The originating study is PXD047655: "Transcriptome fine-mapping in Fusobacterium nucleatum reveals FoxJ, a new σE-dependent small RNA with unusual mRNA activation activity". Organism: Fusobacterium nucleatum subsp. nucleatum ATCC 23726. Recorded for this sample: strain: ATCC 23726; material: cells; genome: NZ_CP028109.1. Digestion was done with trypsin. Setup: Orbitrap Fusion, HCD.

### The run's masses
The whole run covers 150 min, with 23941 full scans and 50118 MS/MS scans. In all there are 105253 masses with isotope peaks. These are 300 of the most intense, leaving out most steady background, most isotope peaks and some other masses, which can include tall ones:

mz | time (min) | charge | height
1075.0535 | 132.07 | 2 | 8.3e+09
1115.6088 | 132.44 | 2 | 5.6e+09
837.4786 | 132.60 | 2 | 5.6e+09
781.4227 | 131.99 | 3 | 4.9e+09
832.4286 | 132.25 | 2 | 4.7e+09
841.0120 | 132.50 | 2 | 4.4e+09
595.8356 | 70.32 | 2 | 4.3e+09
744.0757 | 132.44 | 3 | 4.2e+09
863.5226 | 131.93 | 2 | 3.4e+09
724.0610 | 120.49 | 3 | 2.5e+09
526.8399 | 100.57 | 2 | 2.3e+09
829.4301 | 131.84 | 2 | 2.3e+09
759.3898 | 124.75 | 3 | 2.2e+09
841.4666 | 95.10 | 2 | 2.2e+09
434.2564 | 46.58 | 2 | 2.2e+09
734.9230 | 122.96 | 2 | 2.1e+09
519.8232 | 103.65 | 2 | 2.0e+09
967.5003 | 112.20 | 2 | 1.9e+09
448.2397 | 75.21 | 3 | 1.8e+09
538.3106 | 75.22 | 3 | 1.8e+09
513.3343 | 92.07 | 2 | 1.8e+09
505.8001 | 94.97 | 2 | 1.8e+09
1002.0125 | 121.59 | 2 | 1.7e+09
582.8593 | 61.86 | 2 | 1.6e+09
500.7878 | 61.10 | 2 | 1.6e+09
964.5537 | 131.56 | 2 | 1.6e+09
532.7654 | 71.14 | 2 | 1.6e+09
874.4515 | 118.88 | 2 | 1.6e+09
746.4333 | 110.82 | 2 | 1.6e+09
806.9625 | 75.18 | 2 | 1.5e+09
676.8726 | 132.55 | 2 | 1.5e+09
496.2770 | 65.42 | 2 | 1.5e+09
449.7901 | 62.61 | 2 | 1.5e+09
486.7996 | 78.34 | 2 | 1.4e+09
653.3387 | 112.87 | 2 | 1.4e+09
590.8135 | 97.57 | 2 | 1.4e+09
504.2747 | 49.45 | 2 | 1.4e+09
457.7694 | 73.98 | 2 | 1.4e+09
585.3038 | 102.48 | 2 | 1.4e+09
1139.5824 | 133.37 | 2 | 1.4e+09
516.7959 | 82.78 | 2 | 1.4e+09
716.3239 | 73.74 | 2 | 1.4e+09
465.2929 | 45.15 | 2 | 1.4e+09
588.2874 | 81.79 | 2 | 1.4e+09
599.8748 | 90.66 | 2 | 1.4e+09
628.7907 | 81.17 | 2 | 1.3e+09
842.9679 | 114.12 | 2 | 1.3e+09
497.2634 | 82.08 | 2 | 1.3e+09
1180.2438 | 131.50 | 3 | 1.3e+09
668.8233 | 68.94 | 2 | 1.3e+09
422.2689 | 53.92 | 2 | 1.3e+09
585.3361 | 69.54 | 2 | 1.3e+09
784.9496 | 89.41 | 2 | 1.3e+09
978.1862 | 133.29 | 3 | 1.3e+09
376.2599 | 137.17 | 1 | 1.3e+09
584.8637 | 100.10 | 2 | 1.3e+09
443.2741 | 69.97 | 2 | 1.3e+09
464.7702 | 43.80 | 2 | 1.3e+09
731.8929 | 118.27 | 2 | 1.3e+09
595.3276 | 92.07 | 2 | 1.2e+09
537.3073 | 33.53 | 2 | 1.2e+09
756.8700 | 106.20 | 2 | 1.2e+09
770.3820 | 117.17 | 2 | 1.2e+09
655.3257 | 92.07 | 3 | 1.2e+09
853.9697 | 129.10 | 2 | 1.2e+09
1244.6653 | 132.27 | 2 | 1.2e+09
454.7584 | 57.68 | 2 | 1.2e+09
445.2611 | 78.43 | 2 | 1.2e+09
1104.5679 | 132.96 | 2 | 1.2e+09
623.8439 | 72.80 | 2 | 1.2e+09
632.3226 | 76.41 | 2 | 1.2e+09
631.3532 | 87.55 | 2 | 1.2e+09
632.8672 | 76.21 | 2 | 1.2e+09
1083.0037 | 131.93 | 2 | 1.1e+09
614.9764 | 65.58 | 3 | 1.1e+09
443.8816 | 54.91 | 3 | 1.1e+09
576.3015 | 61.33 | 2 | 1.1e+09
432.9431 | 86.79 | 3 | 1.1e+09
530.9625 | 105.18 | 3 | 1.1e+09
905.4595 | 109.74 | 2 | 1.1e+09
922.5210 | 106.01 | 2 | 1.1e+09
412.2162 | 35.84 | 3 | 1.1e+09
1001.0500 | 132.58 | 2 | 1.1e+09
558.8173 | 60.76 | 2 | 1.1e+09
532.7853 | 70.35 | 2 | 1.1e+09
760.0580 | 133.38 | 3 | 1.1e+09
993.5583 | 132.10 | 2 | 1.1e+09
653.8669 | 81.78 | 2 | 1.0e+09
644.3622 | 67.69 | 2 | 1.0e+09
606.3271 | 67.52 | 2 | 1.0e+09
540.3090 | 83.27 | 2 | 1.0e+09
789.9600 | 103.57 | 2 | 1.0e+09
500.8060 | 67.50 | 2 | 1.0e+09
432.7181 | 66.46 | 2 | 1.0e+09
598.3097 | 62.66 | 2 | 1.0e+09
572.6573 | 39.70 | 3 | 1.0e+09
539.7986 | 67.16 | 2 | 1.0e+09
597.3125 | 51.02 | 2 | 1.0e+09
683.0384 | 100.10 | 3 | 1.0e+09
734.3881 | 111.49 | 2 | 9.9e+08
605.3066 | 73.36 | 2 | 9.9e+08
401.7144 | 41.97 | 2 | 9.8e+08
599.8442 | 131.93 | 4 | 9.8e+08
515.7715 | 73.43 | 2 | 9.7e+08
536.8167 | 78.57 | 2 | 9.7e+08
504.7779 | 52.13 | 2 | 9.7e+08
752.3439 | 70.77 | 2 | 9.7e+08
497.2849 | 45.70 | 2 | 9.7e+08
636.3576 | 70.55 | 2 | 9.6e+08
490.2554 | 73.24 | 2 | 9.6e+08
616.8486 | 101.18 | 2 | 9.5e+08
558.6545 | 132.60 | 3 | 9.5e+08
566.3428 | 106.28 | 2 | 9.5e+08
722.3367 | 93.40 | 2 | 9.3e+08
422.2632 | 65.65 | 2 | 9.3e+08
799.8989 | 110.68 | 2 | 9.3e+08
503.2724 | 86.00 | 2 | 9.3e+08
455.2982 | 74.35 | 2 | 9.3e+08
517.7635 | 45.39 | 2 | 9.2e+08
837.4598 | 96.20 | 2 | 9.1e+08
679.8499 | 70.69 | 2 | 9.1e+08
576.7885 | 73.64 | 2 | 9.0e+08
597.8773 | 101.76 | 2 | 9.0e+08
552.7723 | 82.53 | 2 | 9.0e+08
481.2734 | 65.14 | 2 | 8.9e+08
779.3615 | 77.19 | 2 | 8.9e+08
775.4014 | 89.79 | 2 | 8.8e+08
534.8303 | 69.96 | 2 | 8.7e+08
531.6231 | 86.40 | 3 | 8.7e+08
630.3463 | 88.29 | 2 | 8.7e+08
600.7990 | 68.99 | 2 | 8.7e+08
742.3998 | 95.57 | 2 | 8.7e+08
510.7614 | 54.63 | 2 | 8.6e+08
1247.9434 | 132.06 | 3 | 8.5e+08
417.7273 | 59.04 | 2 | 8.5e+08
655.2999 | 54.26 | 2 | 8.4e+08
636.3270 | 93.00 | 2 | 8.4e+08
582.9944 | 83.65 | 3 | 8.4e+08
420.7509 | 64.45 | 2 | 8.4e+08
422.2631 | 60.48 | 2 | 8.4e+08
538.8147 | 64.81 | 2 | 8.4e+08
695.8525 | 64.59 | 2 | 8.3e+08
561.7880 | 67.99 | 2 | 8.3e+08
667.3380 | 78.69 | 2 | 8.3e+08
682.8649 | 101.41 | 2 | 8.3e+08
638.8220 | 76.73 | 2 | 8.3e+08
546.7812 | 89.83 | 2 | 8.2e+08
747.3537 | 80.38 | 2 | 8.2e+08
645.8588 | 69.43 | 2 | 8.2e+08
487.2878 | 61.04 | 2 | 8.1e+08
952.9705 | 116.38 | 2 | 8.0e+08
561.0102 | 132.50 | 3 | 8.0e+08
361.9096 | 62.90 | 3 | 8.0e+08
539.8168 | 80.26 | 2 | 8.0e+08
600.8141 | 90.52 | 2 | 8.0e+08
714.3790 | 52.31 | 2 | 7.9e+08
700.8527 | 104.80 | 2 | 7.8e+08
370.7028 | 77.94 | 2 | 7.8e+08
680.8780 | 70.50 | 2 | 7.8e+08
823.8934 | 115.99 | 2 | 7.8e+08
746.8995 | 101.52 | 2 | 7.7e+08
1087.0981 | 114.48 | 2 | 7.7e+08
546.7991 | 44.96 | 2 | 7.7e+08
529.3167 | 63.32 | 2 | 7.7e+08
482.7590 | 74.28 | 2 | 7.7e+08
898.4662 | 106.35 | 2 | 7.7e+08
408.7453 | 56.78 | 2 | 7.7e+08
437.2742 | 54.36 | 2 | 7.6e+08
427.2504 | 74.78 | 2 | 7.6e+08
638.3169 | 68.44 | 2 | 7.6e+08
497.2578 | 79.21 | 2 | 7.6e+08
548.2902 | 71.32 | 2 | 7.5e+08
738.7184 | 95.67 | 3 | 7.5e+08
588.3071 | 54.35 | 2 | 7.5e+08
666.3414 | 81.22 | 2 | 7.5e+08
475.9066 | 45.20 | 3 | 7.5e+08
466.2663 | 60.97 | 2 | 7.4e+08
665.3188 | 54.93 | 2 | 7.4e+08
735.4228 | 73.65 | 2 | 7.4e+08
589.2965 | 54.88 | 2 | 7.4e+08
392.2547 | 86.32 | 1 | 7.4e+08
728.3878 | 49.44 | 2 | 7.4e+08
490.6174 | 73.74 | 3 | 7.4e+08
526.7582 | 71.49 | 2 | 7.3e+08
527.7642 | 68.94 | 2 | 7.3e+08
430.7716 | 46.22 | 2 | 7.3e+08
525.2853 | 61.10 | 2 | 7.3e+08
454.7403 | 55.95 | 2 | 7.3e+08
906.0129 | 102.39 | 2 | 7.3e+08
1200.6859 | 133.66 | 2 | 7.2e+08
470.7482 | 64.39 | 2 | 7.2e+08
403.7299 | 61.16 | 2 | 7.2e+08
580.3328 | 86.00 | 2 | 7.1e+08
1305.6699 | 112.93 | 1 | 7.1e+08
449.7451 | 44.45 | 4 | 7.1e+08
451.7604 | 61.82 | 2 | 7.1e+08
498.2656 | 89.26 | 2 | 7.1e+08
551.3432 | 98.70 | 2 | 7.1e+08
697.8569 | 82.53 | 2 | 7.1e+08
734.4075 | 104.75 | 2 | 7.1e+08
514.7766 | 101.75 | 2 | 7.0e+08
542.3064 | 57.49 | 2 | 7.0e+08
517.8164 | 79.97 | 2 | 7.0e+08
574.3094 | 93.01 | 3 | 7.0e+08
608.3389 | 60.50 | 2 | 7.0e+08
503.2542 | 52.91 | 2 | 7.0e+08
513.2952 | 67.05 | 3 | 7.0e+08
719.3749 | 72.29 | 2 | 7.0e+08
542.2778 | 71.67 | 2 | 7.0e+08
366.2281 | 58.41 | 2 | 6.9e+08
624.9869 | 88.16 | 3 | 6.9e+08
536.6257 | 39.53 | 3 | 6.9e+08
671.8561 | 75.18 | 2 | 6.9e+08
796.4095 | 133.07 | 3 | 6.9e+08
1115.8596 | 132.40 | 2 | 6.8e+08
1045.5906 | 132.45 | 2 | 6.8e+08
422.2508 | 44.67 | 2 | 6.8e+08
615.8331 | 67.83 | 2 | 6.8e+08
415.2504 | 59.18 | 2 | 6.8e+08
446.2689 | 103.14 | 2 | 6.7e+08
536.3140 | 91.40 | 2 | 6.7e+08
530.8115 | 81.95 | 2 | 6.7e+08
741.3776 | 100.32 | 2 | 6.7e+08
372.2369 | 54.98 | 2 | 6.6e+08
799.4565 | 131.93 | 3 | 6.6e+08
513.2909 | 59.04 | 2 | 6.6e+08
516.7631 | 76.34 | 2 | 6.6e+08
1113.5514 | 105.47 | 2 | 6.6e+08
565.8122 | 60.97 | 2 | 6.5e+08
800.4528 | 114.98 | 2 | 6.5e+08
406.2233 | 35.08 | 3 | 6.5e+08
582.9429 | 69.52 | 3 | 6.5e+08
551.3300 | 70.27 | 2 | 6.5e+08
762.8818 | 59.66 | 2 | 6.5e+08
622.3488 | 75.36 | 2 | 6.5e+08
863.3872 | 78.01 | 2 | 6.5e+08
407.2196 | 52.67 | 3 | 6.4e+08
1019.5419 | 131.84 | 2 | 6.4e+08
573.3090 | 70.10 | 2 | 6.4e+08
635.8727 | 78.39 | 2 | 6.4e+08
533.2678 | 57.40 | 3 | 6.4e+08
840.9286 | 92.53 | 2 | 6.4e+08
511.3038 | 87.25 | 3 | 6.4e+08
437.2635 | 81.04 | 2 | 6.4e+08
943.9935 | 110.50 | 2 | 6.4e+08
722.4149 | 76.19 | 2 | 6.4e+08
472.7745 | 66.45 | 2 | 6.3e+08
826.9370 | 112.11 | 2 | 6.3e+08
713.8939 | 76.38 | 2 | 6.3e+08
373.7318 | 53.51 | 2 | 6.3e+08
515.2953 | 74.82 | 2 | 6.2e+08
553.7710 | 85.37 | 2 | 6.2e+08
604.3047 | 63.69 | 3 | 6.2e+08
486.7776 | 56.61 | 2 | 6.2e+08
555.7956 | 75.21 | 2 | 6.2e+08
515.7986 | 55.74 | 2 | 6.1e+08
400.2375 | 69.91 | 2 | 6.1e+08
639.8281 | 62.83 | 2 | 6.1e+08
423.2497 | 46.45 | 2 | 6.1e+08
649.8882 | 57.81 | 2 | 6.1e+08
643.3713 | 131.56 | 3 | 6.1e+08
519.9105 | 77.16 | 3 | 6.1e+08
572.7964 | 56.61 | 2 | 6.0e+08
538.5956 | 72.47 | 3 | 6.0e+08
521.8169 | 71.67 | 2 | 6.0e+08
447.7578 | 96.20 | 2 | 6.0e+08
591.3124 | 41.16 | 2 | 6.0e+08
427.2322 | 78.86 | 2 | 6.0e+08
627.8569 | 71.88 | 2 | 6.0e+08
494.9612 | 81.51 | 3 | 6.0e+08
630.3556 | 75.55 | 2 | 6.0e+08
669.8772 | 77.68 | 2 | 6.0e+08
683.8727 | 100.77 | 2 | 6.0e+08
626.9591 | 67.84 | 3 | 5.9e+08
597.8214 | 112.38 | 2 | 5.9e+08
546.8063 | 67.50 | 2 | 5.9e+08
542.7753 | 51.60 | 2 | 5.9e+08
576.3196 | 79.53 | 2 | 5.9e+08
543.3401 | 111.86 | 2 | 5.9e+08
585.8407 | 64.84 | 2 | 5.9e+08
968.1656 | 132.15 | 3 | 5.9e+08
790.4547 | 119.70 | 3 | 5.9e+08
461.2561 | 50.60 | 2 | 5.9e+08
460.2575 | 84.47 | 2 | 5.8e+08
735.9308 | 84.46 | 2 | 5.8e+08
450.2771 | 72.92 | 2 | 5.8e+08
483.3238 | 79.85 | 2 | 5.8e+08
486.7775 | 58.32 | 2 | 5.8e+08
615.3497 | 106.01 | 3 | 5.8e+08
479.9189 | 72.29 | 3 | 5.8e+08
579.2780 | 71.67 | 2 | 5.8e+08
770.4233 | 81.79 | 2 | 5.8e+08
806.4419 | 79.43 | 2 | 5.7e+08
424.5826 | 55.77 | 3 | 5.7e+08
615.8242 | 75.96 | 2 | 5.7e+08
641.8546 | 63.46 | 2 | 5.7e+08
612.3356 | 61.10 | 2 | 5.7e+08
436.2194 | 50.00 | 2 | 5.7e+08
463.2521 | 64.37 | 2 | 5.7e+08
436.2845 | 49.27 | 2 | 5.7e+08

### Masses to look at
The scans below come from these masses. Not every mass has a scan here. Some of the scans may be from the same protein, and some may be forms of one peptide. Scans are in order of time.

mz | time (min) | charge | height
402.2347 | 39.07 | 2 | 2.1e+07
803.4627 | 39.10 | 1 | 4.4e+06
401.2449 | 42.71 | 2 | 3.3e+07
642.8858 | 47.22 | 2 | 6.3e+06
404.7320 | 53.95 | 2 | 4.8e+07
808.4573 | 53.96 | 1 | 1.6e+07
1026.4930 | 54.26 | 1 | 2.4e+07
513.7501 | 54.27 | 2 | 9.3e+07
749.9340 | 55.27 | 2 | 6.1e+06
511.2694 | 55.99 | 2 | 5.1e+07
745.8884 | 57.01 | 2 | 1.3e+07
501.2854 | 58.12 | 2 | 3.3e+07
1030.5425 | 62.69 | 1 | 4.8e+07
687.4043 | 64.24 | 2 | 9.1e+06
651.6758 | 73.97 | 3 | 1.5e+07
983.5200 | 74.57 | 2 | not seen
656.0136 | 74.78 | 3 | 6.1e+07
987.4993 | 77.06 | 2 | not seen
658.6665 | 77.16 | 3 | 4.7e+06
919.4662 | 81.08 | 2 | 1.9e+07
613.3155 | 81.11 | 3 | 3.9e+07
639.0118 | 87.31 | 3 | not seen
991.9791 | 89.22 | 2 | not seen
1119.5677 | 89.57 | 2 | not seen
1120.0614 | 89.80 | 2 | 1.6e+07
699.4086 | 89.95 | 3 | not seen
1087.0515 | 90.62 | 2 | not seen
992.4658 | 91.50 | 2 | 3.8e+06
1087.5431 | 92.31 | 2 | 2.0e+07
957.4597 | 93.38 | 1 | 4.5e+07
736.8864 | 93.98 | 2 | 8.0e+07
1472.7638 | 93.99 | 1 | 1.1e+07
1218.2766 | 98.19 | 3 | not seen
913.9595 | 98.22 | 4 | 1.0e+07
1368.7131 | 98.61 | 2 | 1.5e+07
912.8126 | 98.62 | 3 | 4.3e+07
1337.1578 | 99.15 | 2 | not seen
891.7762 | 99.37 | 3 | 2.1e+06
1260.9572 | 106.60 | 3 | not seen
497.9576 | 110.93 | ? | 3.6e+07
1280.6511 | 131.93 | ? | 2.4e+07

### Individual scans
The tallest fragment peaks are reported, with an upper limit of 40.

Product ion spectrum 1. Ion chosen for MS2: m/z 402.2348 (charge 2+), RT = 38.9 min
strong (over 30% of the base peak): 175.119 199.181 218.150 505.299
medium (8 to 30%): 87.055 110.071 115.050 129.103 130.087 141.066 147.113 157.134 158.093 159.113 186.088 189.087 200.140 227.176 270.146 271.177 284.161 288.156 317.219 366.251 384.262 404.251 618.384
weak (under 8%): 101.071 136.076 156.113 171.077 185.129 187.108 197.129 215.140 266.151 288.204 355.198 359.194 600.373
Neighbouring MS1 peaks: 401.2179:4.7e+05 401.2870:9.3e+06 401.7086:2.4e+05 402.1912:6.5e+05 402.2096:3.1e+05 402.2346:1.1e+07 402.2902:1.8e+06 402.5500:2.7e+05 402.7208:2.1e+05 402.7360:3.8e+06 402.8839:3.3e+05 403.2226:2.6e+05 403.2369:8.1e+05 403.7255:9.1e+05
Ion assignments:
87.055: a2
115.050: b2
129.103: y1-H2O
130.087: y1-NH3
147.113: y1
158.093: a3
186.088: b3
200.140: y2-H2O
218.150: y2
270.146: int. TSV-H2O
288.156: int. TSV
317.219: y3
359.194: int. TSVA
404.251: y4
505.299: y5
600.373: y6-H2O
618.384: y6
Sequence: GGALTSVAK, probability 0.99

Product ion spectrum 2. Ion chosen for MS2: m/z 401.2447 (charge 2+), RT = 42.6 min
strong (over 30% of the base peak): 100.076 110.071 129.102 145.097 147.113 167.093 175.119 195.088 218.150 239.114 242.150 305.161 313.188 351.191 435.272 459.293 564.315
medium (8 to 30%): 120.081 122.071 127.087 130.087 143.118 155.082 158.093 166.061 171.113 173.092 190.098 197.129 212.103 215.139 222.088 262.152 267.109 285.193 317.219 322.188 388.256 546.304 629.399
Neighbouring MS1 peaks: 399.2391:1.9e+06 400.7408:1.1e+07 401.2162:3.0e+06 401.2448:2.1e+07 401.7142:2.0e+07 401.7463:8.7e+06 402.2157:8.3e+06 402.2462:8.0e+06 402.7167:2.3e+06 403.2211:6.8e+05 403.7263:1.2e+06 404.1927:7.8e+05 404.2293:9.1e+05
Ion assignments:
129.102: y1-H2O
130.087: y1-NH3
145.097: a2
147.113: y1
155.082: b2-H2O
173.092: b2
212.103: b3-H2O
218.150: y2
242.150: int. GIA
313.188: int. GIAA
317.219: y3
388.256: y4
459.293: y5
629.399: y7
Sequence: ATGIAAVAK, probability 0.99

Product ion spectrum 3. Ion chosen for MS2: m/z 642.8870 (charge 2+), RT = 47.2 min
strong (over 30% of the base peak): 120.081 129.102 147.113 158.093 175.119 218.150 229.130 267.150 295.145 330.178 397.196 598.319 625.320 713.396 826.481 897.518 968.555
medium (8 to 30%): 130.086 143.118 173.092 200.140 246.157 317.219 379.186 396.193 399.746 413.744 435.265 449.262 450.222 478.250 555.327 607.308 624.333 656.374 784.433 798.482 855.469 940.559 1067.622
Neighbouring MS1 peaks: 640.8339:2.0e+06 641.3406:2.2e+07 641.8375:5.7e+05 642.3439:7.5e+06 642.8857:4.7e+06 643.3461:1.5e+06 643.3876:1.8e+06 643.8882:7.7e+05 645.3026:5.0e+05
Compared with scan 2, the neutral mass is about 483.28 Da heavier. Shared peaks include that scan's y1, y2 and y3. Moved by the same mass: that scan's b2 to 656.374 (b7 here).
Ion assignments:
129.102: y1-H2O
130.086: y1-NH3
143.118: a2
147.113: y1
173.092: int. AT
200.140: a3
218.150: y2
317.219: y3
413.744: b9++
449.262: b10++
555.327: b6
656.374: b7
713.396: b8
798.482: a9
826.481: b9
897.518: b10
940.559: a11
968.555: b11
1067.622: b12
Sequence: LGGNK[+14.0157]ATGIAAVAK, probability 0.80; alternatively something unlisted, probability 0.20

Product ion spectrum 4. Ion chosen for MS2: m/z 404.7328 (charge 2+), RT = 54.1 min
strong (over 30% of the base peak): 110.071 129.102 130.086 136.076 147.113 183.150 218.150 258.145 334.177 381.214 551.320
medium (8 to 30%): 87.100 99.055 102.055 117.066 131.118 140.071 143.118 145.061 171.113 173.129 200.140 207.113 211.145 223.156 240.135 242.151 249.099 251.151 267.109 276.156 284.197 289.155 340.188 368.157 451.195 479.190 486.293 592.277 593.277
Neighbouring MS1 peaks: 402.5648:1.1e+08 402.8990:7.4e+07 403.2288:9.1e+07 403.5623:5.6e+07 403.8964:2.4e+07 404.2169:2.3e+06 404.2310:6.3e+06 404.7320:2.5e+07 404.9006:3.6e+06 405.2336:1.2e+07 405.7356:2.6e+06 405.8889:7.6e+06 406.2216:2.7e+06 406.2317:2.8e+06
Ion assignments:
117.066: a2
129.102: y1-H2O
130.086: y1-NH3
136.076: immonium Y
143.118: int. LG-CO
145.061: b2
147.113: y1
171.113: int. LG
200.140: y2-H2O
218.150: y2
240.135: b3-H2O
258.145: b3
284.197: int. LGL
334.177: int. GLY
381.214: y3
551.320: y5
Sequence: GSLGLYAK, probability 0.99

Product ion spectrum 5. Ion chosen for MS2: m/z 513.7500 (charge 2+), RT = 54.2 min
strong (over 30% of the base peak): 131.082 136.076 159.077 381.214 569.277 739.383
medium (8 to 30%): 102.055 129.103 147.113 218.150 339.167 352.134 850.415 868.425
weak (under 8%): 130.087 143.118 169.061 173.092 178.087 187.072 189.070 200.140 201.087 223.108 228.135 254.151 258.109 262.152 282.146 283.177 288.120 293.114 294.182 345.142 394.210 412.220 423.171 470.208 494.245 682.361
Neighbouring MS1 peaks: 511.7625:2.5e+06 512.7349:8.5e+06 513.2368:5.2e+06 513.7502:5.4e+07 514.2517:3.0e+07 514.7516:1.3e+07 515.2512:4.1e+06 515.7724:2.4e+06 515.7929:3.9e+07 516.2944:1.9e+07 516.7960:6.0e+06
Ion assignments:
102.055: immonium E
129.103: y1-H2O
130.087: y1-NH3
131.082: a2
136.076: immonium Y
147.113: y1
159.077: b2
169.061: int. EG-H2O
173.092: int. AE-CO
187.072: int. EG
189.070: int. GM
200.140: y2-H2O
201.087: int. AE
218.150: y2
228.135: int. GIG
258.109: int. AEG
288.120: b3
345.142: b4
352.134: int. GMY
381.214: y3
423.171: int. GMYA
494.245: y4-H2O
569.277: y5
682.361: y6
739.383: y7
850.415: y8-H2O
868.425: y8
Sequence: SAEGIGMYAK, probability 0.99

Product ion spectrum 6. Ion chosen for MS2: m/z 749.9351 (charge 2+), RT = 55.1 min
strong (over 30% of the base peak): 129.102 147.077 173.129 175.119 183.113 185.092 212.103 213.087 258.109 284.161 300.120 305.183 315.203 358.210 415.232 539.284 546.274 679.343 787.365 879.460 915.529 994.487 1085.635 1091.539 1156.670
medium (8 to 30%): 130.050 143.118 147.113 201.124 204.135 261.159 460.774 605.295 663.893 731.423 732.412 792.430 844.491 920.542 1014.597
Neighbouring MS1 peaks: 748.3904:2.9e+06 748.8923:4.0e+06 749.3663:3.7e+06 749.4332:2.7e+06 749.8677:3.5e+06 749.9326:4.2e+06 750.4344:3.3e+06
Against scan 2, this peptide measures about 697.38 Da heavier. The peaks in common include scan 2's y1. Shifted by that mass: that scan's y2 to 915.529 (y9 here), y3 to 1014.597 (y10 here), y4 to 1085.635 (y11 here), y5 to 1156.670 (y12 here).
Ion assignments:
129.102: y1-H2O
147.113: y1
212.103: b3-H2O
261.159: y2
358.210: y3
415.232: y4
663.893: y14++
844.491: y8
915.529: y9
1014.597: y10
1085.635: y11
1156.670: y12
Sequence: ATGIAAVAK[+14.0157]STVGPNK, probability 0.85; alternatively something unlisted, probability 0.15

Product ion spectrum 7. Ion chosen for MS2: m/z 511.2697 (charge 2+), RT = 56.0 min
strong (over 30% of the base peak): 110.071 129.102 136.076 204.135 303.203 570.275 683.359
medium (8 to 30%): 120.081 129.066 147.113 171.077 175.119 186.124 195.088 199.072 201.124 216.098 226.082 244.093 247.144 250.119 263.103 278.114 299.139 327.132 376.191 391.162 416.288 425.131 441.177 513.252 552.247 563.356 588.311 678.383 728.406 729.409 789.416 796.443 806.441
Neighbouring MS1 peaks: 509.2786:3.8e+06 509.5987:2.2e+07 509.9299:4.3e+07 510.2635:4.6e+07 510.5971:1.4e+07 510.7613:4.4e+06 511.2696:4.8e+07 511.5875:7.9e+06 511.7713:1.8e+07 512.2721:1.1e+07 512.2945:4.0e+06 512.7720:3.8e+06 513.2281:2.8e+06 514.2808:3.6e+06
Ion assignments:
120.081: immonium F
129.102: y1-H2O
147.113: y1
186.124: y2-H2O
199.072: b2-NH3
204.135: y2
216.098: b2
303.203: y3
327.132: b3-NH3
391.162: int. QDF
416.288: y4
441.177: b4-H2O
563.356: y5
678.383: y6
789.416: y7-NH3
806.441: y7
Sequence: TNQDFIVGK, probability 0.99
Likely co-fragmented peptide: KYYNYLIGHNSR, 3+, precursor 509.93. Ions: y1 175.119, y3 376.191, y4 513.252, y5 570.275, y6 683.359, y7 796.443

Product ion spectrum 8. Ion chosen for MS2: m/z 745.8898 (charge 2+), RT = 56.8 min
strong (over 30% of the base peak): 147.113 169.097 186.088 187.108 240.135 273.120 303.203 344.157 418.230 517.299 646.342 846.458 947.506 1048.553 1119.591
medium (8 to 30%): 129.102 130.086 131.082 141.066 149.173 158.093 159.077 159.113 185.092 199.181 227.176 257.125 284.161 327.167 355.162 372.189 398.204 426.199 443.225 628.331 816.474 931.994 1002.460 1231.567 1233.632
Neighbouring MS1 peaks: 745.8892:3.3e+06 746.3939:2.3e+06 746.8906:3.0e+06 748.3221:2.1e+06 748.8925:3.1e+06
Ion assignments:
129.102: y1-H2O
130.086: y1-NH3
131.082: int. SA-CO
141.066: int. SA-H2O
147.113: y1
158.093: int. AN-CO
159.077: int. SA
159.113: a2
169.097: b2-H2O
186.088: int. AN
187.108: b2
240.135: b3-H2O
257.125: int. ANA
273.120: int. SAN
303.203: y3
344.157: int. SANA
355.162: b4-NH3
372.189: b4
418.230: y4
426.199: b5-NH3
443.225: b5
517.299: y5
628.331: y6-H2O
646.342: y6
846.458: y8
947.506: y9
1048.553: y10
1119.591: y11
1233.632: y12
Sequence: VSANATTTVEVDGVK, probability 0.99

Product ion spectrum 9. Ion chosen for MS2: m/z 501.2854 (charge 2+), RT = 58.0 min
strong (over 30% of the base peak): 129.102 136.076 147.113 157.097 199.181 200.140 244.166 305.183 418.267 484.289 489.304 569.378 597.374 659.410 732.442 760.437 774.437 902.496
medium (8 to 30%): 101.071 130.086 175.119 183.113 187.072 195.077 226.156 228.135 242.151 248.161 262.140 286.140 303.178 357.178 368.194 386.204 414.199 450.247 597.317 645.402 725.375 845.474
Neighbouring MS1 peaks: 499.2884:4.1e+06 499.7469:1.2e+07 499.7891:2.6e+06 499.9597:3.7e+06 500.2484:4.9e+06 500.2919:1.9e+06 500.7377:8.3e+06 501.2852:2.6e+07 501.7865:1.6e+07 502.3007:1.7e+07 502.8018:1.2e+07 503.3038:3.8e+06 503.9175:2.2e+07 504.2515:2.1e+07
Ion assignments:
129.102: a2
130.086: y1-NH3
147.113: y1
157.097: b2
187.072: int. AD
200.140: a3
228.135: b3
242.151: int. GIA
248.161: y2
286.140: int. DGI
305.183: y3
357.178: int. ADGI
418.267: y4
489.304: y5
659.410: y7
774.437: y8
845.474: y9
902.496: y10
Sequence: VGADGIALGTK, probability 0.99

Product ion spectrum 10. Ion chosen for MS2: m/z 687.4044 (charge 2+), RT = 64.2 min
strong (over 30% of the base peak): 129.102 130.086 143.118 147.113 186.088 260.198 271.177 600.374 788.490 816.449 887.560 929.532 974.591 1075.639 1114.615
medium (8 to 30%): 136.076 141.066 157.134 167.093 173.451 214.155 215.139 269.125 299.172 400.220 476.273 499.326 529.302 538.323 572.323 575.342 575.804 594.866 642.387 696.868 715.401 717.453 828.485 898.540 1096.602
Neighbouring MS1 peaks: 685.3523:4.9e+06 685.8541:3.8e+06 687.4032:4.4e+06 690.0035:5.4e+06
Relative to scan 1, this peptide measures about 570.34 Da heavier. The peaks in common include that scan's b3 and y1. Moved by the same mass: that scan's y2 to 788.490 (y7 here), y3 to 887.560 (y8 here), y4 to 974.591 (y9 here), y5 to 1075.639 (y10 here).
Ion assignments:
129.102: y1-H2O
130.086: y1-NH3
147.113: y1
186.088: b3
214.155: int. AK[+14.0157]
215.139: int. LT
260.198: y2
271.177: a4
299.172: b4
400.220: b5
476.273: y4
538.323: y10++
575.342: y5
594.866: y11++
717.453: y6
788.490: y7
887.560: y8
898.540: b10
974.591: y9
1075.639: y10
1096.602: b12-H2O
1114.615: b12
Sequence: GGALTSVAK[+14.0157]VSEIK, probability 0.90

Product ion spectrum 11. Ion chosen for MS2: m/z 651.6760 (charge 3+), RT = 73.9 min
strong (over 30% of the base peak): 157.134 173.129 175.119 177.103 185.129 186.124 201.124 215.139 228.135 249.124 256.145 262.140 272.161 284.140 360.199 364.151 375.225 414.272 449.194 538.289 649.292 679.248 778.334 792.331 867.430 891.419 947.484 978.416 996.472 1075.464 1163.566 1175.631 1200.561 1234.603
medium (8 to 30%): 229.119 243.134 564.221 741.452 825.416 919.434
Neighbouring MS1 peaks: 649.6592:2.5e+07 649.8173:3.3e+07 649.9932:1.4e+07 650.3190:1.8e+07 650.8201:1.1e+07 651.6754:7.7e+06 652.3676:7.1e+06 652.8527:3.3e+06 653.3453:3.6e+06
Ion assignments:
175.119: y1
272.161: int. LAS
360.199: y3
364.151: int. TFD
649.292: y6
778.334: y7
891.419: y8
1163.566: y11
1234.603: y12
Sequence: KLTFDLASGKLESSDANR isolated at M+1, probability 0.90

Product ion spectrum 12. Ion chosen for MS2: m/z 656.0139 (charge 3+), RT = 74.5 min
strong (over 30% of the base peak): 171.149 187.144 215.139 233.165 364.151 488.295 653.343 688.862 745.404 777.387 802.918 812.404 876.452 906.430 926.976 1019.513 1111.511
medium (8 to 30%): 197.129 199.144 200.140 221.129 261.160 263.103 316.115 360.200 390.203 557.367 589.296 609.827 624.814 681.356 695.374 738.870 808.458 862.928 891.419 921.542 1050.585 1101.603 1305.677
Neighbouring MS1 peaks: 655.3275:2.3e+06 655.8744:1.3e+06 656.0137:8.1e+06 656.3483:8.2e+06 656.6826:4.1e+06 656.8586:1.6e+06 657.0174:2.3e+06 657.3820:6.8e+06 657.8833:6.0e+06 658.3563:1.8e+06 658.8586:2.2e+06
Ion assignments: no assignments
Sequence: unidentified

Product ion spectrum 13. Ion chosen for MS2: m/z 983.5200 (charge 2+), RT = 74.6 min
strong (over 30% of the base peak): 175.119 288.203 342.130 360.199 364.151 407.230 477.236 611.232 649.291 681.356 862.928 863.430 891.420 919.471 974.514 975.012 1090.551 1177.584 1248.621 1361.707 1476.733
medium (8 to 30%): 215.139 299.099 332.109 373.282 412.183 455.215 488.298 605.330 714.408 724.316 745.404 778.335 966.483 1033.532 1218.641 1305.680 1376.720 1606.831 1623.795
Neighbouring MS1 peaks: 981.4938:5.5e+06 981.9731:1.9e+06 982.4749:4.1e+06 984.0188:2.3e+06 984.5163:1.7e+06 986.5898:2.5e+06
Ion assignments:
175.119: y1
215.139: int. LT
360.199: y3
364.151: int. TFD
477.236: int. LTFD
605.330: b5
649.291: y6
681.356: y13++
778.335: y7
862.928: y16++
863.430: y16++ iso1
891.420: y8
919.471: y17++
974.514: p-H2O++
975.012: p-NH3++
1033.532: y9
1090.551: y10
1177.584: y11
1248.621: y12
1361.707: y13
1476.733: y14
1606.831: b15
1623.795: y15
Sequence: KLTFDLASGK[+14.0157]LESSDANR, probability 0.90

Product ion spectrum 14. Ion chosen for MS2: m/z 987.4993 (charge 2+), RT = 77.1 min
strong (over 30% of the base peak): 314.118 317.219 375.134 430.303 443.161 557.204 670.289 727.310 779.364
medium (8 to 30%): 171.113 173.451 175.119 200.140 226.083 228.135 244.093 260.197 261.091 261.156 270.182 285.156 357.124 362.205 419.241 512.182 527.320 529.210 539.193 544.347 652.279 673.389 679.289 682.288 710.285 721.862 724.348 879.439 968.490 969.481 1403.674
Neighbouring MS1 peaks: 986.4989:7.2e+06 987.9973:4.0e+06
Ion assignments:
171.113: b2
261.156: y2
270.182: b3
362.205: y3
721.862: y14++
724.348: y7
Sequence: GLVFDGGK[+14.0157]DFTVTSSSTNK, probability 0.25; alternatively GLVFNGGKDFTITSSSTNK isolated at M+1, probability 0.10; alternatively something unlisted, probability 0.65

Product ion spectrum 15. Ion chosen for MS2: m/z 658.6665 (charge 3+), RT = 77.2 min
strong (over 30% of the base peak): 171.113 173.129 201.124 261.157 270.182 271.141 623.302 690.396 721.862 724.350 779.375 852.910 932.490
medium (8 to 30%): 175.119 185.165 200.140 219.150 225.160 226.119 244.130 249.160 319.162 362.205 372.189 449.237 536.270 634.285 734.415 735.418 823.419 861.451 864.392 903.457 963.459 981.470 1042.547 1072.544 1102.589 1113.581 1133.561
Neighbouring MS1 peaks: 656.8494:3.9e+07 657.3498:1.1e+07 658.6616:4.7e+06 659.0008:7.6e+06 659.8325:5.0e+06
Ion assignments:
171.113: b2
173.129: int. TV-CO
200.140: int. GK[+14.0157]
201.124: int. TV
244.130: y2-NH3
261.157: y2
270.182: b3
362.205: y3
372.189: int. DGGK[+14.0157]
449.237: y4
536.270: y5
623.302: y6
721.862: y14++
724.350: y7
779.375: y15++
823.419: y8
852.910: y16++
903.457: b9
1133.561: b11-H2O
Sequence: GLVFDGGK[+14.0157]DFTVTSSSTNK, probability 0.75; alternatively GLVFDGGKD[+14.0157]FTVTSSSTNK, probability 0.10; alternatively something unlisted, probability 0.15

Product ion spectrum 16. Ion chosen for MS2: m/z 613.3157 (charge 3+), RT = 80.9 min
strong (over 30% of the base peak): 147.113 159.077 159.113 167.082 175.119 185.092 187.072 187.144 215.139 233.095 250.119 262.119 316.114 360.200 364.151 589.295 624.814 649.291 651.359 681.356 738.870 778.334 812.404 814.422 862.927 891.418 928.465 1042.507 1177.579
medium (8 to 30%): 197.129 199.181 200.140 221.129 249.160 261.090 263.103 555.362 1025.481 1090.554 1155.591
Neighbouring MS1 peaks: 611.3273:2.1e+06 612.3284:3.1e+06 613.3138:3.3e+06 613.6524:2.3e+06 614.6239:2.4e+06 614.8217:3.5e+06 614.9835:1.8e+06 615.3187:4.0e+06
Relative to scan 13, the neutral mass is about 128.10 Da lighter. The peaks in common include scan 13's y3, y6, y7, y8, y10, y11, y13++ and y16++.
Ion assignments:
159.077: int. AS
175.119: y1
187.072: int. DA
187.144: a2
197.129: b2-H2O
200.140: int. GK[+14.0157]
215.139: b2
263.103: int. FD
360.200: y3
364.151: int. TFD
589.295: y11++
624.814: y12++
649.291: y6
681.356: y13++
738.870: y14++
778.334: y7
812.404: y15++
862.927: y16++
891.418: y8
1090.554: y10
1177.579: y11
Sequence: LTFDLASGK[+14.0157]LESSDANR, probability 0.85; alternatively something unlisted, probability 0.15

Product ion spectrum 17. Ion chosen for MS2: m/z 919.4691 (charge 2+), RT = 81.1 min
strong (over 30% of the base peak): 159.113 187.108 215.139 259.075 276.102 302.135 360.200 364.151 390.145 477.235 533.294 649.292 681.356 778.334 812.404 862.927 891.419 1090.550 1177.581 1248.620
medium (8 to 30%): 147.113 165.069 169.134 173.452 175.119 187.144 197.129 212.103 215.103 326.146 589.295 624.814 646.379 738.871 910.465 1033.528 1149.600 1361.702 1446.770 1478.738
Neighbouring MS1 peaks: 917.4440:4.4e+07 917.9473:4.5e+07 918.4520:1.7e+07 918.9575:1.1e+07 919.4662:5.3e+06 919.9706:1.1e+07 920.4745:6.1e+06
The same neutral mass as scan 16, at another charge and at about the same time. The peaks in common include scan 16's y10, y11, y11++, y12++, y13++, y14++, y15++ and y16++.
Ion assignments:
175.119: y1
187.144: a2
197.129: b2-H2O
215.139: b2
360.200: y3
364.151: int. TFD
477.235: b4
589.295: y11++
624.814: y12++
649.292: y6
681.356: y13++
738.871: y14++
778.334: y7
812.404: y15++
862.927: y16++
891.419: y8
910.465: p-H2O++
1033.528: y9
1090.550: y10
1177.581: y11
1248.620: y12
1361.702: y13
1478.738: b14
Sequence: LTFDLASGK[+14.0157]LESSDANR, probability 0.90

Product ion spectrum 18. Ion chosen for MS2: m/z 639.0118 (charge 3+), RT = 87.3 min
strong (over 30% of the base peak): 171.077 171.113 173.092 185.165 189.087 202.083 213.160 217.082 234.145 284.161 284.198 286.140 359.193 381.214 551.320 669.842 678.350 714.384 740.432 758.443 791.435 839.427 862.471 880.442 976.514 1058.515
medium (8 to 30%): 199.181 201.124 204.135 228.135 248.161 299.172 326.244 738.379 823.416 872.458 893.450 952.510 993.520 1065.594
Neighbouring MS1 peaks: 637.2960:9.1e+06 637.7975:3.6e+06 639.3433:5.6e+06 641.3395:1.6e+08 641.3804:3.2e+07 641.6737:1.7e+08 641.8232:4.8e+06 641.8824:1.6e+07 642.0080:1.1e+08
Ion assignments:
173.092: b2
234.145: y2
286.140: int. VAD
381.214: y3
551.320: y5
714.384: y6
740.432: b8-H2O
758.443: b8
872.458: y8
1058.515: y10
Sequence: TAAGK[+14.0157]TLTVADSAYGIFSK, probability 0.35; alternatively something unlisted, probability 0.65

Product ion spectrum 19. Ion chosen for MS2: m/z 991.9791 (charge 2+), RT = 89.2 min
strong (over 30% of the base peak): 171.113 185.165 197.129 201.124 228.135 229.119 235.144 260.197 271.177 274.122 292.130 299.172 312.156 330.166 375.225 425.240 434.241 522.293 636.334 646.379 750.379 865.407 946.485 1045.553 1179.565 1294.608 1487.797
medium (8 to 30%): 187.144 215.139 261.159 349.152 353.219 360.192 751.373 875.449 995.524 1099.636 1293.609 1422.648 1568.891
Ion assignments:
171.113: b2
228.135: b3
260.197: y2
271.177: a4
292.130: int. GAY
299.172: b4
375.225: y3
522.293: y4
636.334: y5
750.379: y6
865.407: y7
1179.565: y11
1293.609: y12
1294.608: y12 iso1
1422.648: y13
Sequence: GLGAYVENGGSIDNNFDIK, probability 0.99

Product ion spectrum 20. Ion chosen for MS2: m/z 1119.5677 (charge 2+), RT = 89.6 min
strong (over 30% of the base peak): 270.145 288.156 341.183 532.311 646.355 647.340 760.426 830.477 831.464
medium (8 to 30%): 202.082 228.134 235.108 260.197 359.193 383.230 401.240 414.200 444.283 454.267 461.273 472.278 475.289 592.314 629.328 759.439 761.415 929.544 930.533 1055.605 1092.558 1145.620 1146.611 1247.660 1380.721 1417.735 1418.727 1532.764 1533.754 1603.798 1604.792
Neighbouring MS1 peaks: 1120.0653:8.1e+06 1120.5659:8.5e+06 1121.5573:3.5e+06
Ion assignments:
228.134: int. LN
235.108: int. AY
260.197: y2
270.145: b3-H2O
288.156: b3
383.230: b4-H2O
401.240: b4
444.283: a5
454.267: b5-H2O
472.278: b5
475.289: y5
532.311: y6
629.328: y7-NH3
646.355: y7
759.439: y8
830.477: y9
929.544: y10
1145.620: y12
1417.735: y15
1418.727: y15 iso1
1532.764: y16
1533.754: y16 iso1
1603.798: y17
Sequence: SSILAYADGNTSEVALNGGGTLK, probability 0.99

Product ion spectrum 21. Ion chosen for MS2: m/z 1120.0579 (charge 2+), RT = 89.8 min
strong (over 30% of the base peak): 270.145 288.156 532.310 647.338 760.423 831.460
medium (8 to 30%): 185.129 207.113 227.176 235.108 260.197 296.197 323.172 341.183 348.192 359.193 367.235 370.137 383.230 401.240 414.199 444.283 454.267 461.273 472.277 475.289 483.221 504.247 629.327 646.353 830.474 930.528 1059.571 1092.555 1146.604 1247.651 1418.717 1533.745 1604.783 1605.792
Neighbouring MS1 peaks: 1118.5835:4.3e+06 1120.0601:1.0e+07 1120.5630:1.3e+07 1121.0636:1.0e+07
Compared with scan 20, the neutral mass is about 0.98 Da heavier. Shared peaks include scan 20's b3, b4, b5, y2, y5 and y6. Shifted by that mass: that scan's y7 to 647.338, y8 to 760.423, y9 to 831.460, y10 to 930.528, y12 to 1146.604.
Ion assignments:
185.129: int. LA
207.113: int. AY-CO
227.176: int. IL
235.108: int. AY
260.197: y2
270.145: b3-H2O
288.156: b3
348.192: int. LAY
383.230: b4-H2O
401.240: b4
444.283: a5
454.267: b5-H2O
472.277: b5
475.289: y5
532.310: y6
629.327: y7-H2O
647.338: y7
760.423: y8
831.460: y9
930.528: y10
1059.571: y11
1146.604: y12
1247.651: y13
1418.717: y15
1533.745: y16
1604.783: y17
1605.792: y17 iso1
Sequence: SSILAYADGNTSEVALN[+0.9840]GGGTLK, probability 0.98

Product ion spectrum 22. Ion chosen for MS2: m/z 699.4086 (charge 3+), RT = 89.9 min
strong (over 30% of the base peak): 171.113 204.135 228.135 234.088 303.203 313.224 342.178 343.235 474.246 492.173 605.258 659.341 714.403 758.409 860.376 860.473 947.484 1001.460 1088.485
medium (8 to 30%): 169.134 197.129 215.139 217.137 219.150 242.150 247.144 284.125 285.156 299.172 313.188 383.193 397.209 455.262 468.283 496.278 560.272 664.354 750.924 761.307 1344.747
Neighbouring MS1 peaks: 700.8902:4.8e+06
Ion assignments:
171.113: b2
204.135: y2
228.135: b3
242.150: int. GIA
285.156: int. GNI
303.203: y3
313.188: int. GIAA
343.235: int. ISK[+14.0157]
750.924: y15++
1344.747: y13
Sequence: GIGIAALGVNGNISK[+14.0157]TDVVVGK, probability 0.30; alternatively something unlisted, probability 0.70

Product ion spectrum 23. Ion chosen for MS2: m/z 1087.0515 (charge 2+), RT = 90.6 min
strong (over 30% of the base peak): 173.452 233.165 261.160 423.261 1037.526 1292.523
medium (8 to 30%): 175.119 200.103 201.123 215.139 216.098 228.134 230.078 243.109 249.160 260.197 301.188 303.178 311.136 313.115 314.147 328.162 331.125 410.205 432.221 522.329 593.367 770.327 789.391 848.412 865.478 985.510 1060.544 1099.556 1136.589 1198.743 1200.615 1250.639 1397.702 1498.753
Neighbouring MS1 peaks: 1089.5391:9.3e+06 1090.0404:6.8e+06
Ion assignments:
233.165: a2
260.197: y2
261.160: b2
314.147: int. AQN
423.261: y3
522.329: y4
593.367: y5
865.478: y8
1037.526: y10
1250.639: y12
1397.702: y13
1498.753: y14
Sequence: FIAQNTTFNVGDNGTAVYLK, probability 0.99

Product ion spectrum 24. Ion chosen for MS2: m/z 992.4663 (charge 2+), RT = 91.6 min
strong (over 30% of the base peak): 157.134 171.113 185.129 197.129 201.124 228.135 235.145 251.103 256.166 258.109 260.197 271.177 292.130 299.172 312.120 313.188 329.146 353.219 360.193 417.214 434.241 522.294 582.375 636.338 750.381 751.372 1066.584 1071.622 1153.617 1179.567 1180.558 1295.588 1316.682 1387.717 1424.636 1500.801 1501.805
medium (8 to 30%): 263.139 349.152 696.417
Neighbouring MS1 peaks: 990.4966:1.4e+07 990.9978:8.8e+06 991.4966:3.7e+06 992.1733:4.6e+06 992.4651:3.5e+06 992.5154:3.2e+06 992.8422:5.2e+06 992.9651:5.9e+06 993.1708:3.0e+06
Compared with scan 19, the neutral mass is about 0.97 Da heavier. The peaks in common include that scan's b2, b3, b4, y2, y4, y5, y6 and y11.
Ion assignments:
171.113: b2
228.135: b3
260.197: y2
271.177: a4
292.130: int. GAY
299.172: b4
522.294: y4
636.338: y5
750.381: y6
1179.567: y11
Sequence: GLGAYVEN[+0.9840]GGSIDNNFDIK, probability 0.80; alternatively GLGAYVENGGSIDN[+0.9840]NFDIK, probability 0.05; alternatively something unlisted, probability 0.15

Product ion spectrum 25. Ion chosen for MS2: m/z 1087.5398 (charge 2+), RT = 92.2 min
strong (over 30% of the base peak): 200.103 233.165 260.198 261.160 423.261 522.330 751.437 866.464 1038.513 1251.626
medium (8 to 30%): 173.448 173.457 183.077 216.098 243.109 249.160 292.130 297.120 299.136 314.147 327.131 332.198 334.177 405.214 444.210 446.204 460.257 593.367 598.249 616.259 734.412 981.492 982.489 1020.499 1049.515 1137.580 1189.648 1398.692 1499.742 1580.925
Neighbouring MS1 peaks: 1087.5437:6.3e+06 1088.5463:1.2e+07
Compared with scan 23, this peptide measures about 0.98 Da heavier. Shared peaks include that scan's b2, y2, y3, y4 and y5. Moved by the same mass: scan 23's y8 to 866.464, y10 to 1038.513, y12 to 1251.626, y13 to 1398.692, y14 to 1499.742.
Ion assignments:
200.103: int. AQ
216.098: int. NT
233.165: a2
243.109: int. QN
260.198: y2
261.160: b2
314.147: int. AQN
332.198: b3
334.177: int. AVY
423.261: y3
460.257: b4
522.330: y4
593.367: y5
734.412: y7-NH3
751.437: y7
866.464: y8
981.492: y9
982.489: y9 iso1
1020.499: y10-H2O
1038.513: y10
1137.580: y11
1251.626: y12
1398.692: y13
1499.742: y14
Sequence: FIAQNTTFNVGDN[+0.9840]GTAVYLK, probability 0.99

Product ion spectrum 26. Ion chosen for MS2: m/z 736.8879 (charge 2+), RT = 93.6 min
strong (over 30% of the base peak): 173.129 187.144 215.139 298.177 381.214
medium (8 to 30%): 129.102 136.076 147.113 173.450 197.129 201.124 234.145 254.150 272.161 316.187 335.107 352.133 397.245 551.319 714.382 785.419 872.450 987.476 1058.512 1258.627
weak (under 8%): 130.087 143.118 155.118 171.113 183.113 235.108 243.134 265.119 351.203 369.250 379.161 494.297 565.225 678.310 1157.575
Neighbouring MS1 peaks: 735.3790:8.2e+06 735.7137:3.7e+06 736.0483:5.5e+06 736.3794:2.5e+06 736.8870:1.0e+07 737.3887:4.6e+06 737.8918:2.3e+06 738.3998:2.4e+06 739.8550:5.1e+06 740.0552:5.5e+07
Ion assignments:
129.102: y1-H2O
130.087: y1-NH3
136.076: immonium Y
143.118: int. VA-CO
147.113: y1
171.113: int. VA
173.129: int. TV-CO
183.113: int. TV-H2O
187.144: a2
197.129: b2-H2O
201.124: int. TV
215.139: b2
234.145: y2
235.108: int. AY
254.150: int. TVA-H2O
272.161: int. TVA
298.177: b3-H2O
316.187: b3
379.161: int. SAYG
381.214: y3
397.245: b4-H2O
494.297: y4
551.319: y5
714.382: y6
785.419: y7
872.450: y8
987.476: y9
1058.512: y10
1157.575: y11
1258.627: y12
Sequence: TLTVADSAYGIFSK, probability 0.99

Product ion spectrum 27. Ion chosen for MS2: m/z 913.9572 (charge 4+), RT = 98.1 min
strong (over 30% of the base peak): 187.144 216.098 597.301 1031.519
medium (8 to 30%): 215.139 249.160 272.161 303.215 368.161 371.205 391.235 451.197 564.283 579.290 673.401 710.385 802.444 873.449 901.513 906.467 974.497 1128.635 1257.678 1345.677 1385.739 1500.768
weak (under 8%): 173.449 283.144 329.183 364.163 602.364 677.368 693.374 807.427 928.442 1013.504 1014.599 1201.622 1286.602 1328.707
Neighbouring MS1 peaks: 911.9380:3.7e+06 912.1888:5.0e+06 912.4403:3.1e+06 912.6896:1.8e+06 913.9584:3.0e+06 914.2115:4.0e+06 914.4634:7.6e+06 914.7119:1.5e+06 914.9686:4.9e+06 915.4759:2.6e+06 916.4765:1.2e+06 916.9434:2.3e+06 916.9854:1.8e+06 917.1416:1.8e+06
Ion assignments:
187.144: a2
215.139: b2
216.098: int. TGG
272.161: b3
329.183: int. GIGT
364.163: int. PEH
368.161: int. GFY
371.205: y3
451.197: int. PEHS
564.283: b5-H2O
579.290: y5-H2O
597.301: y5
677.368: b6-H2O
710.385: y6
873.449: y7
906.467: b9-H2O
974.497: y8
1013.504: y9-H2O
1031.519: y9
1201.622: y11
1345.677: y13
Sequence: TIGFYLGATGGTGSTVTHTGTIDVGSGIGTYIPEHSK, probability 0.90

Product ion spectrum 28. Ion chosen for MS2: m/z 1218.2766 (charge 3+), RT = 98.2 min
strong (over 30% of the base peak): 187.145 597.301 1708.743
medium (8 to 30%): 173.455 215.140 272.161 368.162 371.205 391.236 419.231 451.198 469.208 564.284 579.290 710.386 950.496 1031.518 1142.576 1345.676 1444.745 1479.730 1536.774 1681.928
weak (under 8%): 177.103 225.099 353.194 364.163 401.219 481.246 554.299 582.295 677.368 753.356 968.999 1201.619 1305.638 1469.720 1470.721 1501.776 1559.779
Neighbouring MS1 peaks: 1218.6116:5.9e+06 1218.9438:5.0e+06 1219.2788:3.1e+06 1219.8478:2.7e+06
Same neutral mass as scan 27, in a different charge state and at about the same time. Recurring here: scan 27's b2, b3, y3, y5, y6, y9, y11 and y13.
Ion assignments:
177.103: y3-H2O++
187.145: a2
215.140: b2
225.099: int. HS
272.161: b3
353.194: y3-H2O
364.163: int. PEH
368.162: int. GFY
371.205: y3
391.236: a4
401.219: b4-H2O
419.231: b4
451.198: int. PEHS
481.246: int. IGFY
554.299: a5
564.284: b5-H2O
579.290: y5-H2O
582.295: b5
597.301: y5
677.368: b6-H2O
710.386: y6
1031.518: y9
1201.619: y11
1345.676: y13
1444.745: y14
1470.721: y31-H2O++
1479.730: y31++
1559.779: y15
Sequence: TIGFYLGATGGTGSTVTHTGTIDVGSGIGTYIPEHSK, probability 0.90

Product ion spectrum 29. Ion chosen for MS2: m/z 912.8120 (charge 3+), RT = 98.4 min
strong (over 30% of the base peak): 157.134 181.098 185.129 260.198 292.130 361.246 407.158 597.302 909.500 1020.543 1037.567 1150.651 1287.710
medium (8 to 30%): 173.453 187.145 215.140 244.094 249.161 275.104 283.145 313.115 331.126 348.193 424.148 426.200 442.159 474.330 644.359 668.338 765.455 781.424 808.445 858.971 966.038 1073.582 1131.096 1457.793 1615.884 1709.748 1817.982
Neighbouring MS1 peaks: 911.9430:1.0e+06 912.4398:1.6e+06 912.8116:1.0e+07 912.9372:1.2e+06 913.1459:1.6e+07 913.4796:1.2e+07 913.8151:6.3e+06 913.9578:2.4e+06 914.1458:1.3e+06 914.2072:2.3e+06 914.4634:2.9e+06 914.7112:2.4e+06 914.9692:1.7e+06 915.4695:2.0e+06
Ion assignments:
157.134: a2
185.129: b2
187.145: int. TI-CO
215.140: int. TI
244.094: int. QD
260.198: y2
292.130: int. YQ
331.126: int. DGGT
348.193: b3
361.246: y3
407.158: int. YQD
474.330: y4
644.359: y12++
765.455: y7
808.445: y16++
858.971: y17++
909.500: y9
966.038: y19++
1020.543: y10-NH3
1037.567: y10
1073.582: y22++
1131.096: y23++
1150.651: y11
1287.710: y12
1615.884: y16
1817.982: y18
Sequence: AIYQDGGTITTGTGLHIQGSGSFLTLK, probability 0.99

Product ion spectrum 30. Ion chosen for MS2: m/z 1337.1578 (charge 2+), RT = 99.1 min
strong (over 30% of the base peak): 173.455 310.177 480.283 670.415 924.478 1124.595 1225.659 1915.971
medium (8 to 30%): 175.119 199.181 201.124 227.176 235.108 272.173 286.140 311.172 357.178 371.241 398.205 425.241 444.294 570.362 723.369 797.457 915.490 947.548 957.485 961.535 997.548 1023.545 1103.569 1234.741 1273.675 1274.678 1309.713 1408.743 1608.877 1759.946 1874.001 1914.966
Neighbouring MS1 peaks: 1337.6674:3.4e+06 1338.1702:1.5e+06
Ion assignments:
310.177: y2
480.283: y4
924.478: y9
1023.545: y10
1124.595: y11
1408.743: y14
Sequence: GIFSMGAGNVETTGNITVGSNSVGIYK, probability 0.60; alternatively something unlisted, probability 0.40

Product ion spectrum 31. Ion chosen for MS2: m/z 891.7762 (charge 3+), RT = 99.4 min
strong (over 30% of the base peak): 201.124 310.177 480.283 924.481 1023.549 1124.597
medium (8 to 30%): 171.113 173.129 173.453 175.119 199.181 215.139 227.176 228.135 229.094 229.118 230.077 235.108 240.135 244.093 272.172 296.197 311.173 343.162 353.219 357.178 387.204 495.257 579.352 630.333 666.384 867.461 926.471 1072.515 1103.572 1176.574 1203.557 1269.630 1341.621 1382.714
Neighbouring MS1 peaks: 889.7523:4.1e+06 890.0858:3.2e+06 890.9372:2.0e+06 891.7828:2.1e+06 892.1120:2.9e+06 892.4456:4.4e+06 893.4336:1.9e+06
Ion assignments:
171.113: b2
173.129: int. TV-CO
201.124: int. TV
215.139: int. IT
228.135: int. NI
229.118: int. VE
235.108: int. FS
310.177: y2
343.162: int. NVE
387.204: b4-H2O
480.283: y4
579.352: y5
666.384: y6
867.461: y8
924.481: y9
1023.549: y10
1124.597: y11
Sequence: GIFSMGAGNVETTGNITVGSNSVGIYK, probability 0.90

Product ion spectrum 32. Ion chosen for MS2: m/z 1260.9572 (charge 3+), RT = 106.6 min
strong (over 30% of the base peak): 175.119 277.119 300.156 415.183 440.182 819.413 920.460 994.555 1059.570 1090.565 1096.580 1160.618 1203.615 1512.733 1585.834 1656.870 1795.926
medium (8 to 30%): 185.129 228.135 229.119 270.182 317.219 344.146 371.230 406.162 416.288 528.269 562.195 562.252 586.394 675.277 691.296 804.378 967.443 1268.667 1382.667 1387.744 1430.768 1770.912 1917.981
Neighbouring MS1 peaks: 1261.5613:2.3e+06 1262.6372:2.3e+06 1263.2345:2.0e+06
Ion assignments:
317.219: y3
371.230: y8-NH3++
416.288: y4
586.394: y6
1059.570: y11
1160.618: y12
1387.744: y14
Sequence: GVGIYTTN[+0.9840]DNSLENTTLNNAGEINLTGDEATGLVAVK isolated at M+1, probability 0.20; alternatively GVGIYTTNDN[+0.9840]SLENTTLNNAGEINLTGDEATGLVAVK isolated at M+1, probability 0.15; alternatively GVGIYTTNDNSLENTTLNN[+0.9840]AGEINLTGDEATGLVAVK isolated at M+1, probability 0.10; alternatively GVGIYTTNDNSLENTTLN[+0.9840]NAGEINLTGDEATGLVAVK isolated at M+1, probability 0.05; alternatively something unlisted, probability 0.50

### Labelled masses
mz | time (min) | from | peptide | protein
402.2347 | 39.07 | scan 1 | GGALTSVAK | Outer membrane autotransporter barrel domain protein (D5REK4)
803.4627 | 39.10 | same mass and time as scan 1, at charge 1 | GGALTSVAK | Outer membrane autotransporter barrel domain protein (D5REK4)
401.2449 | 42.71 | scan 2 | ATGIAAVAK | Outer membrane autotransporter barrel domain protein (D5REK4)
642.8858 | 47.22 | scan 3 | LGGNK[+14.0157]ATGIAAVAK (uncertain) | Outer membrane autotransporter barrel domain protein (D5REK4), if the peptide is right
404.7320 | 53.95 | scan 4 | GSLGLYAK | Outer membrane autotransporter barrel domain protein (D5REK4)
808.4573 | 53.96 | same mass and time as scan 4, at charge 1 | GSLGLYAK | Outer membrane autotransporter barrel domain protein (D5REK4)
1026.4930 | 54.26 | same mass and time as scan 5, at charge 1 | SAEGIGMYAK | Outer membrane autotransporter barrel domain protein (D5REK4)
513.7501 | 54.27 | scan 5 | SAEGIGMYAK | Outer membrane autotransporter barrel domain protein (D5REK4)
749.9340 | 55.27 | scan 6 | ATGIAAVAK[+14.0157]STVGPNK | Outer membrane autotransporter barrel domain protein (D5REK4)
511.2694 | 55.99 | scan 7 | TNQDFIVGK | Outer membrane autotransporter barrel domain protein (D5REK4)
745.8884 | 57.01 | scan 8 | VSANATTTVEVDGVK | Outer membrane autotransporter barrel domain protein (D5REK4)
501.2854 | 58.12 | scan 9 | VGADGIALGTK | Outer membrane autotransporter barrel domain protein (D5REK4) (or a close relative)
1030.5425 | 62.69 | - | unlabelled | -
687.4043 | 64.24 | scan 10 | GGALTSVAK[+14.0157]VSEIK | Outer membrane autotransporter barrel domain protein (D5REK4)
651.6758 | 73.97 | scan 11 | KLTFDLASGKLESSDANR isolated at M+1 | Outer membrane autotransporter barrel domain protein (D5REK4)
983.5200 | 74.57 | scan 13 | KLTFDLASGK[+14.0157]LESSDANR | Outer membrane autotransporter barrel domain protein (D5REK4)
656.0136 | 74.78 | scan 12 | unlabelled | -
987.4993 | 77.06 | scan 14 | GLVFDGGK[+14.0157]DFTVTSSSTNK (only a guess) | Outer membrane autotransporter barrel domain protein (D5REK4), if the peptide is right
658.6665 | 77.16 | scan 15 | GLVFDGGK[+14.0157]DFTVTSSSTNK (site uncertain) | Outer membrane autotransporter barrel domain protein (D5REK4)
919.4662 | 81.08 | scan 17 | LTFDLASGK[+14.0157]LESSDANR | Outer membrane autotransporter barrel domain protein (D5REK4)
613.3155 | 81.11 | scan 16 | LTFDLASGK[+14.0157]LESSDANR | Outer membrane autotransporter barrel domain protein (D5REK4)
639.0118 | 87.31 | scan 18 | TAAGK[+14.0157]TLTVADSAYGIFSK (only a guess) | Outer membrane autotransporter barrel domain protein (D5REK4), if the peptide is right
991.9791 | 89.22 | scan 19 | GLGAYVENGGSIDNNFDIK | Outer membrane autotransporter barrel domain protein (D5REK4)
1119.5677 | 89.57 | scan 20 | SSILAYADGNTSEVALNGGGTLK | Outer membrane autotransporter barrel domain protein (D5REK4)
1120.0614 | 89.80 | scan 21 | SSILAYADGNTSEVALN[+0.9840]GGGTLK | Outer membrane autotransporter barrel domain protein (D5REK4)
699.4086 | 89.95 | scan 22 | GIGIAALGVNGNISK[+14.0157]TDVVVGK (only a guess) | Outer membrane autotransporter barrel domain protein (D5REK4), if the peptide is right
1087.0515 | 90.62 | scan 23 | FIAQNTTFNVGDNGTAVYLK | Outer membrane autotransporter barrel domain protein (D5REK4)
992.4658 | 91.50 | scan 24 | GLGAYVEN[+0.9840]GGSIDNNFDIK (site uncertain) | Outer membrane autotransporter barrel domain protein (D5REK4)
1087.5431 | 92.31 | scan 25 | FIAQNTTFNVGDN[+0.9840]GTAVYLK | Outer membrane autotransporter barrel domain protein (D5REK4)
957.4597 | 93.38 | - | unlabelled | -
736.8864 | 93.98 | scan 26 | TLTVADSAYGIFSK | Outer membrane autotransporter barrel domain protein (D5REK4)
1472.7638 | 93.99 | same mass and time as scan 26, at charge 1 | TLTVADSAYGIFSK | Outer membrane autotransporter barrel domain protein (D5REK4)
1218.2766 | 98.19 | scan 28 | TIGFYLGATGGTGSTVTHTGTIDVGSGIGTYIPEHSK | Outer membrane autotransporter barrel domain protein (D5REK4)
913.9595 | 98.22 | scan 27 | TIGFYLGATGGTGSTVTHTGTIDVGSGIGTYIPEHSK | Outer membrane autotransporter barrel domain protein (D5REK4)
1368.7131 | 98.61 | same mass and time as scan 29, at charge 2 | AIYQDGGTITTGTGLHIQGSGSFLTLK | Outer membrane autotransporter barrel domain protein (D5REK4)
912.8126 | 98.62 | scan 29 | AIYQDGGTITTGTGLHIQGSGSFLTLK | Outer membrane autotransporter barrel domain protein (D5REK4)
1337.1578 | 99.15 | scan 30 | GIFSMGAGNVETTGNITVGSNSVGIYK (uncertain) | Outer membrane autotransporter barrel domain protein (D5REK4), if the peptide is right
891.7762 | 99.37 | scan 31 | GIFSMGAGNVETTGNITVGSNSVGIYK | Outer membrane autotransporter barrel domain protein (D5REK4)
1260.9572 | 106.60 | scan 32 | GVGIYTTN[+0.9840]DNSLENTTLNNAGEINLTGDEATGLVAVK isolated at M+1 (only a guess) | Outer membrane autotransporter barrel domain protein (D5REK4), if the peptide is right
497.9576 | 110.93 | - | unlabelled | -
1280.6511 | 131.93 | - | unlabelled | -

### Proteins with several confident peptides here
- Scans 1, 2, 4, 5, 6, 7, 8, 9, 10, 11, 13, 15, 16, 17, 19, 20, 21, 23, 24, 25, 26, 27, 28, 29 and 31: 19 peptides of Outer membrane autotransporter barrel domain protein (HMPREF0397_1639, D5REK4). These scans cover residues 1923-1979, 2002-2028, 2076-2091, 2171-2179, 2214-2232, 2266-2273, 2276-2327, 2331-2364, 2367-2390, 2570-2596 and 2609-2622 of its 3461 residues. 1 of the peptides could also come from a close relative. Scans 3, 14, 18, 22, 30 and 32 may belong here too.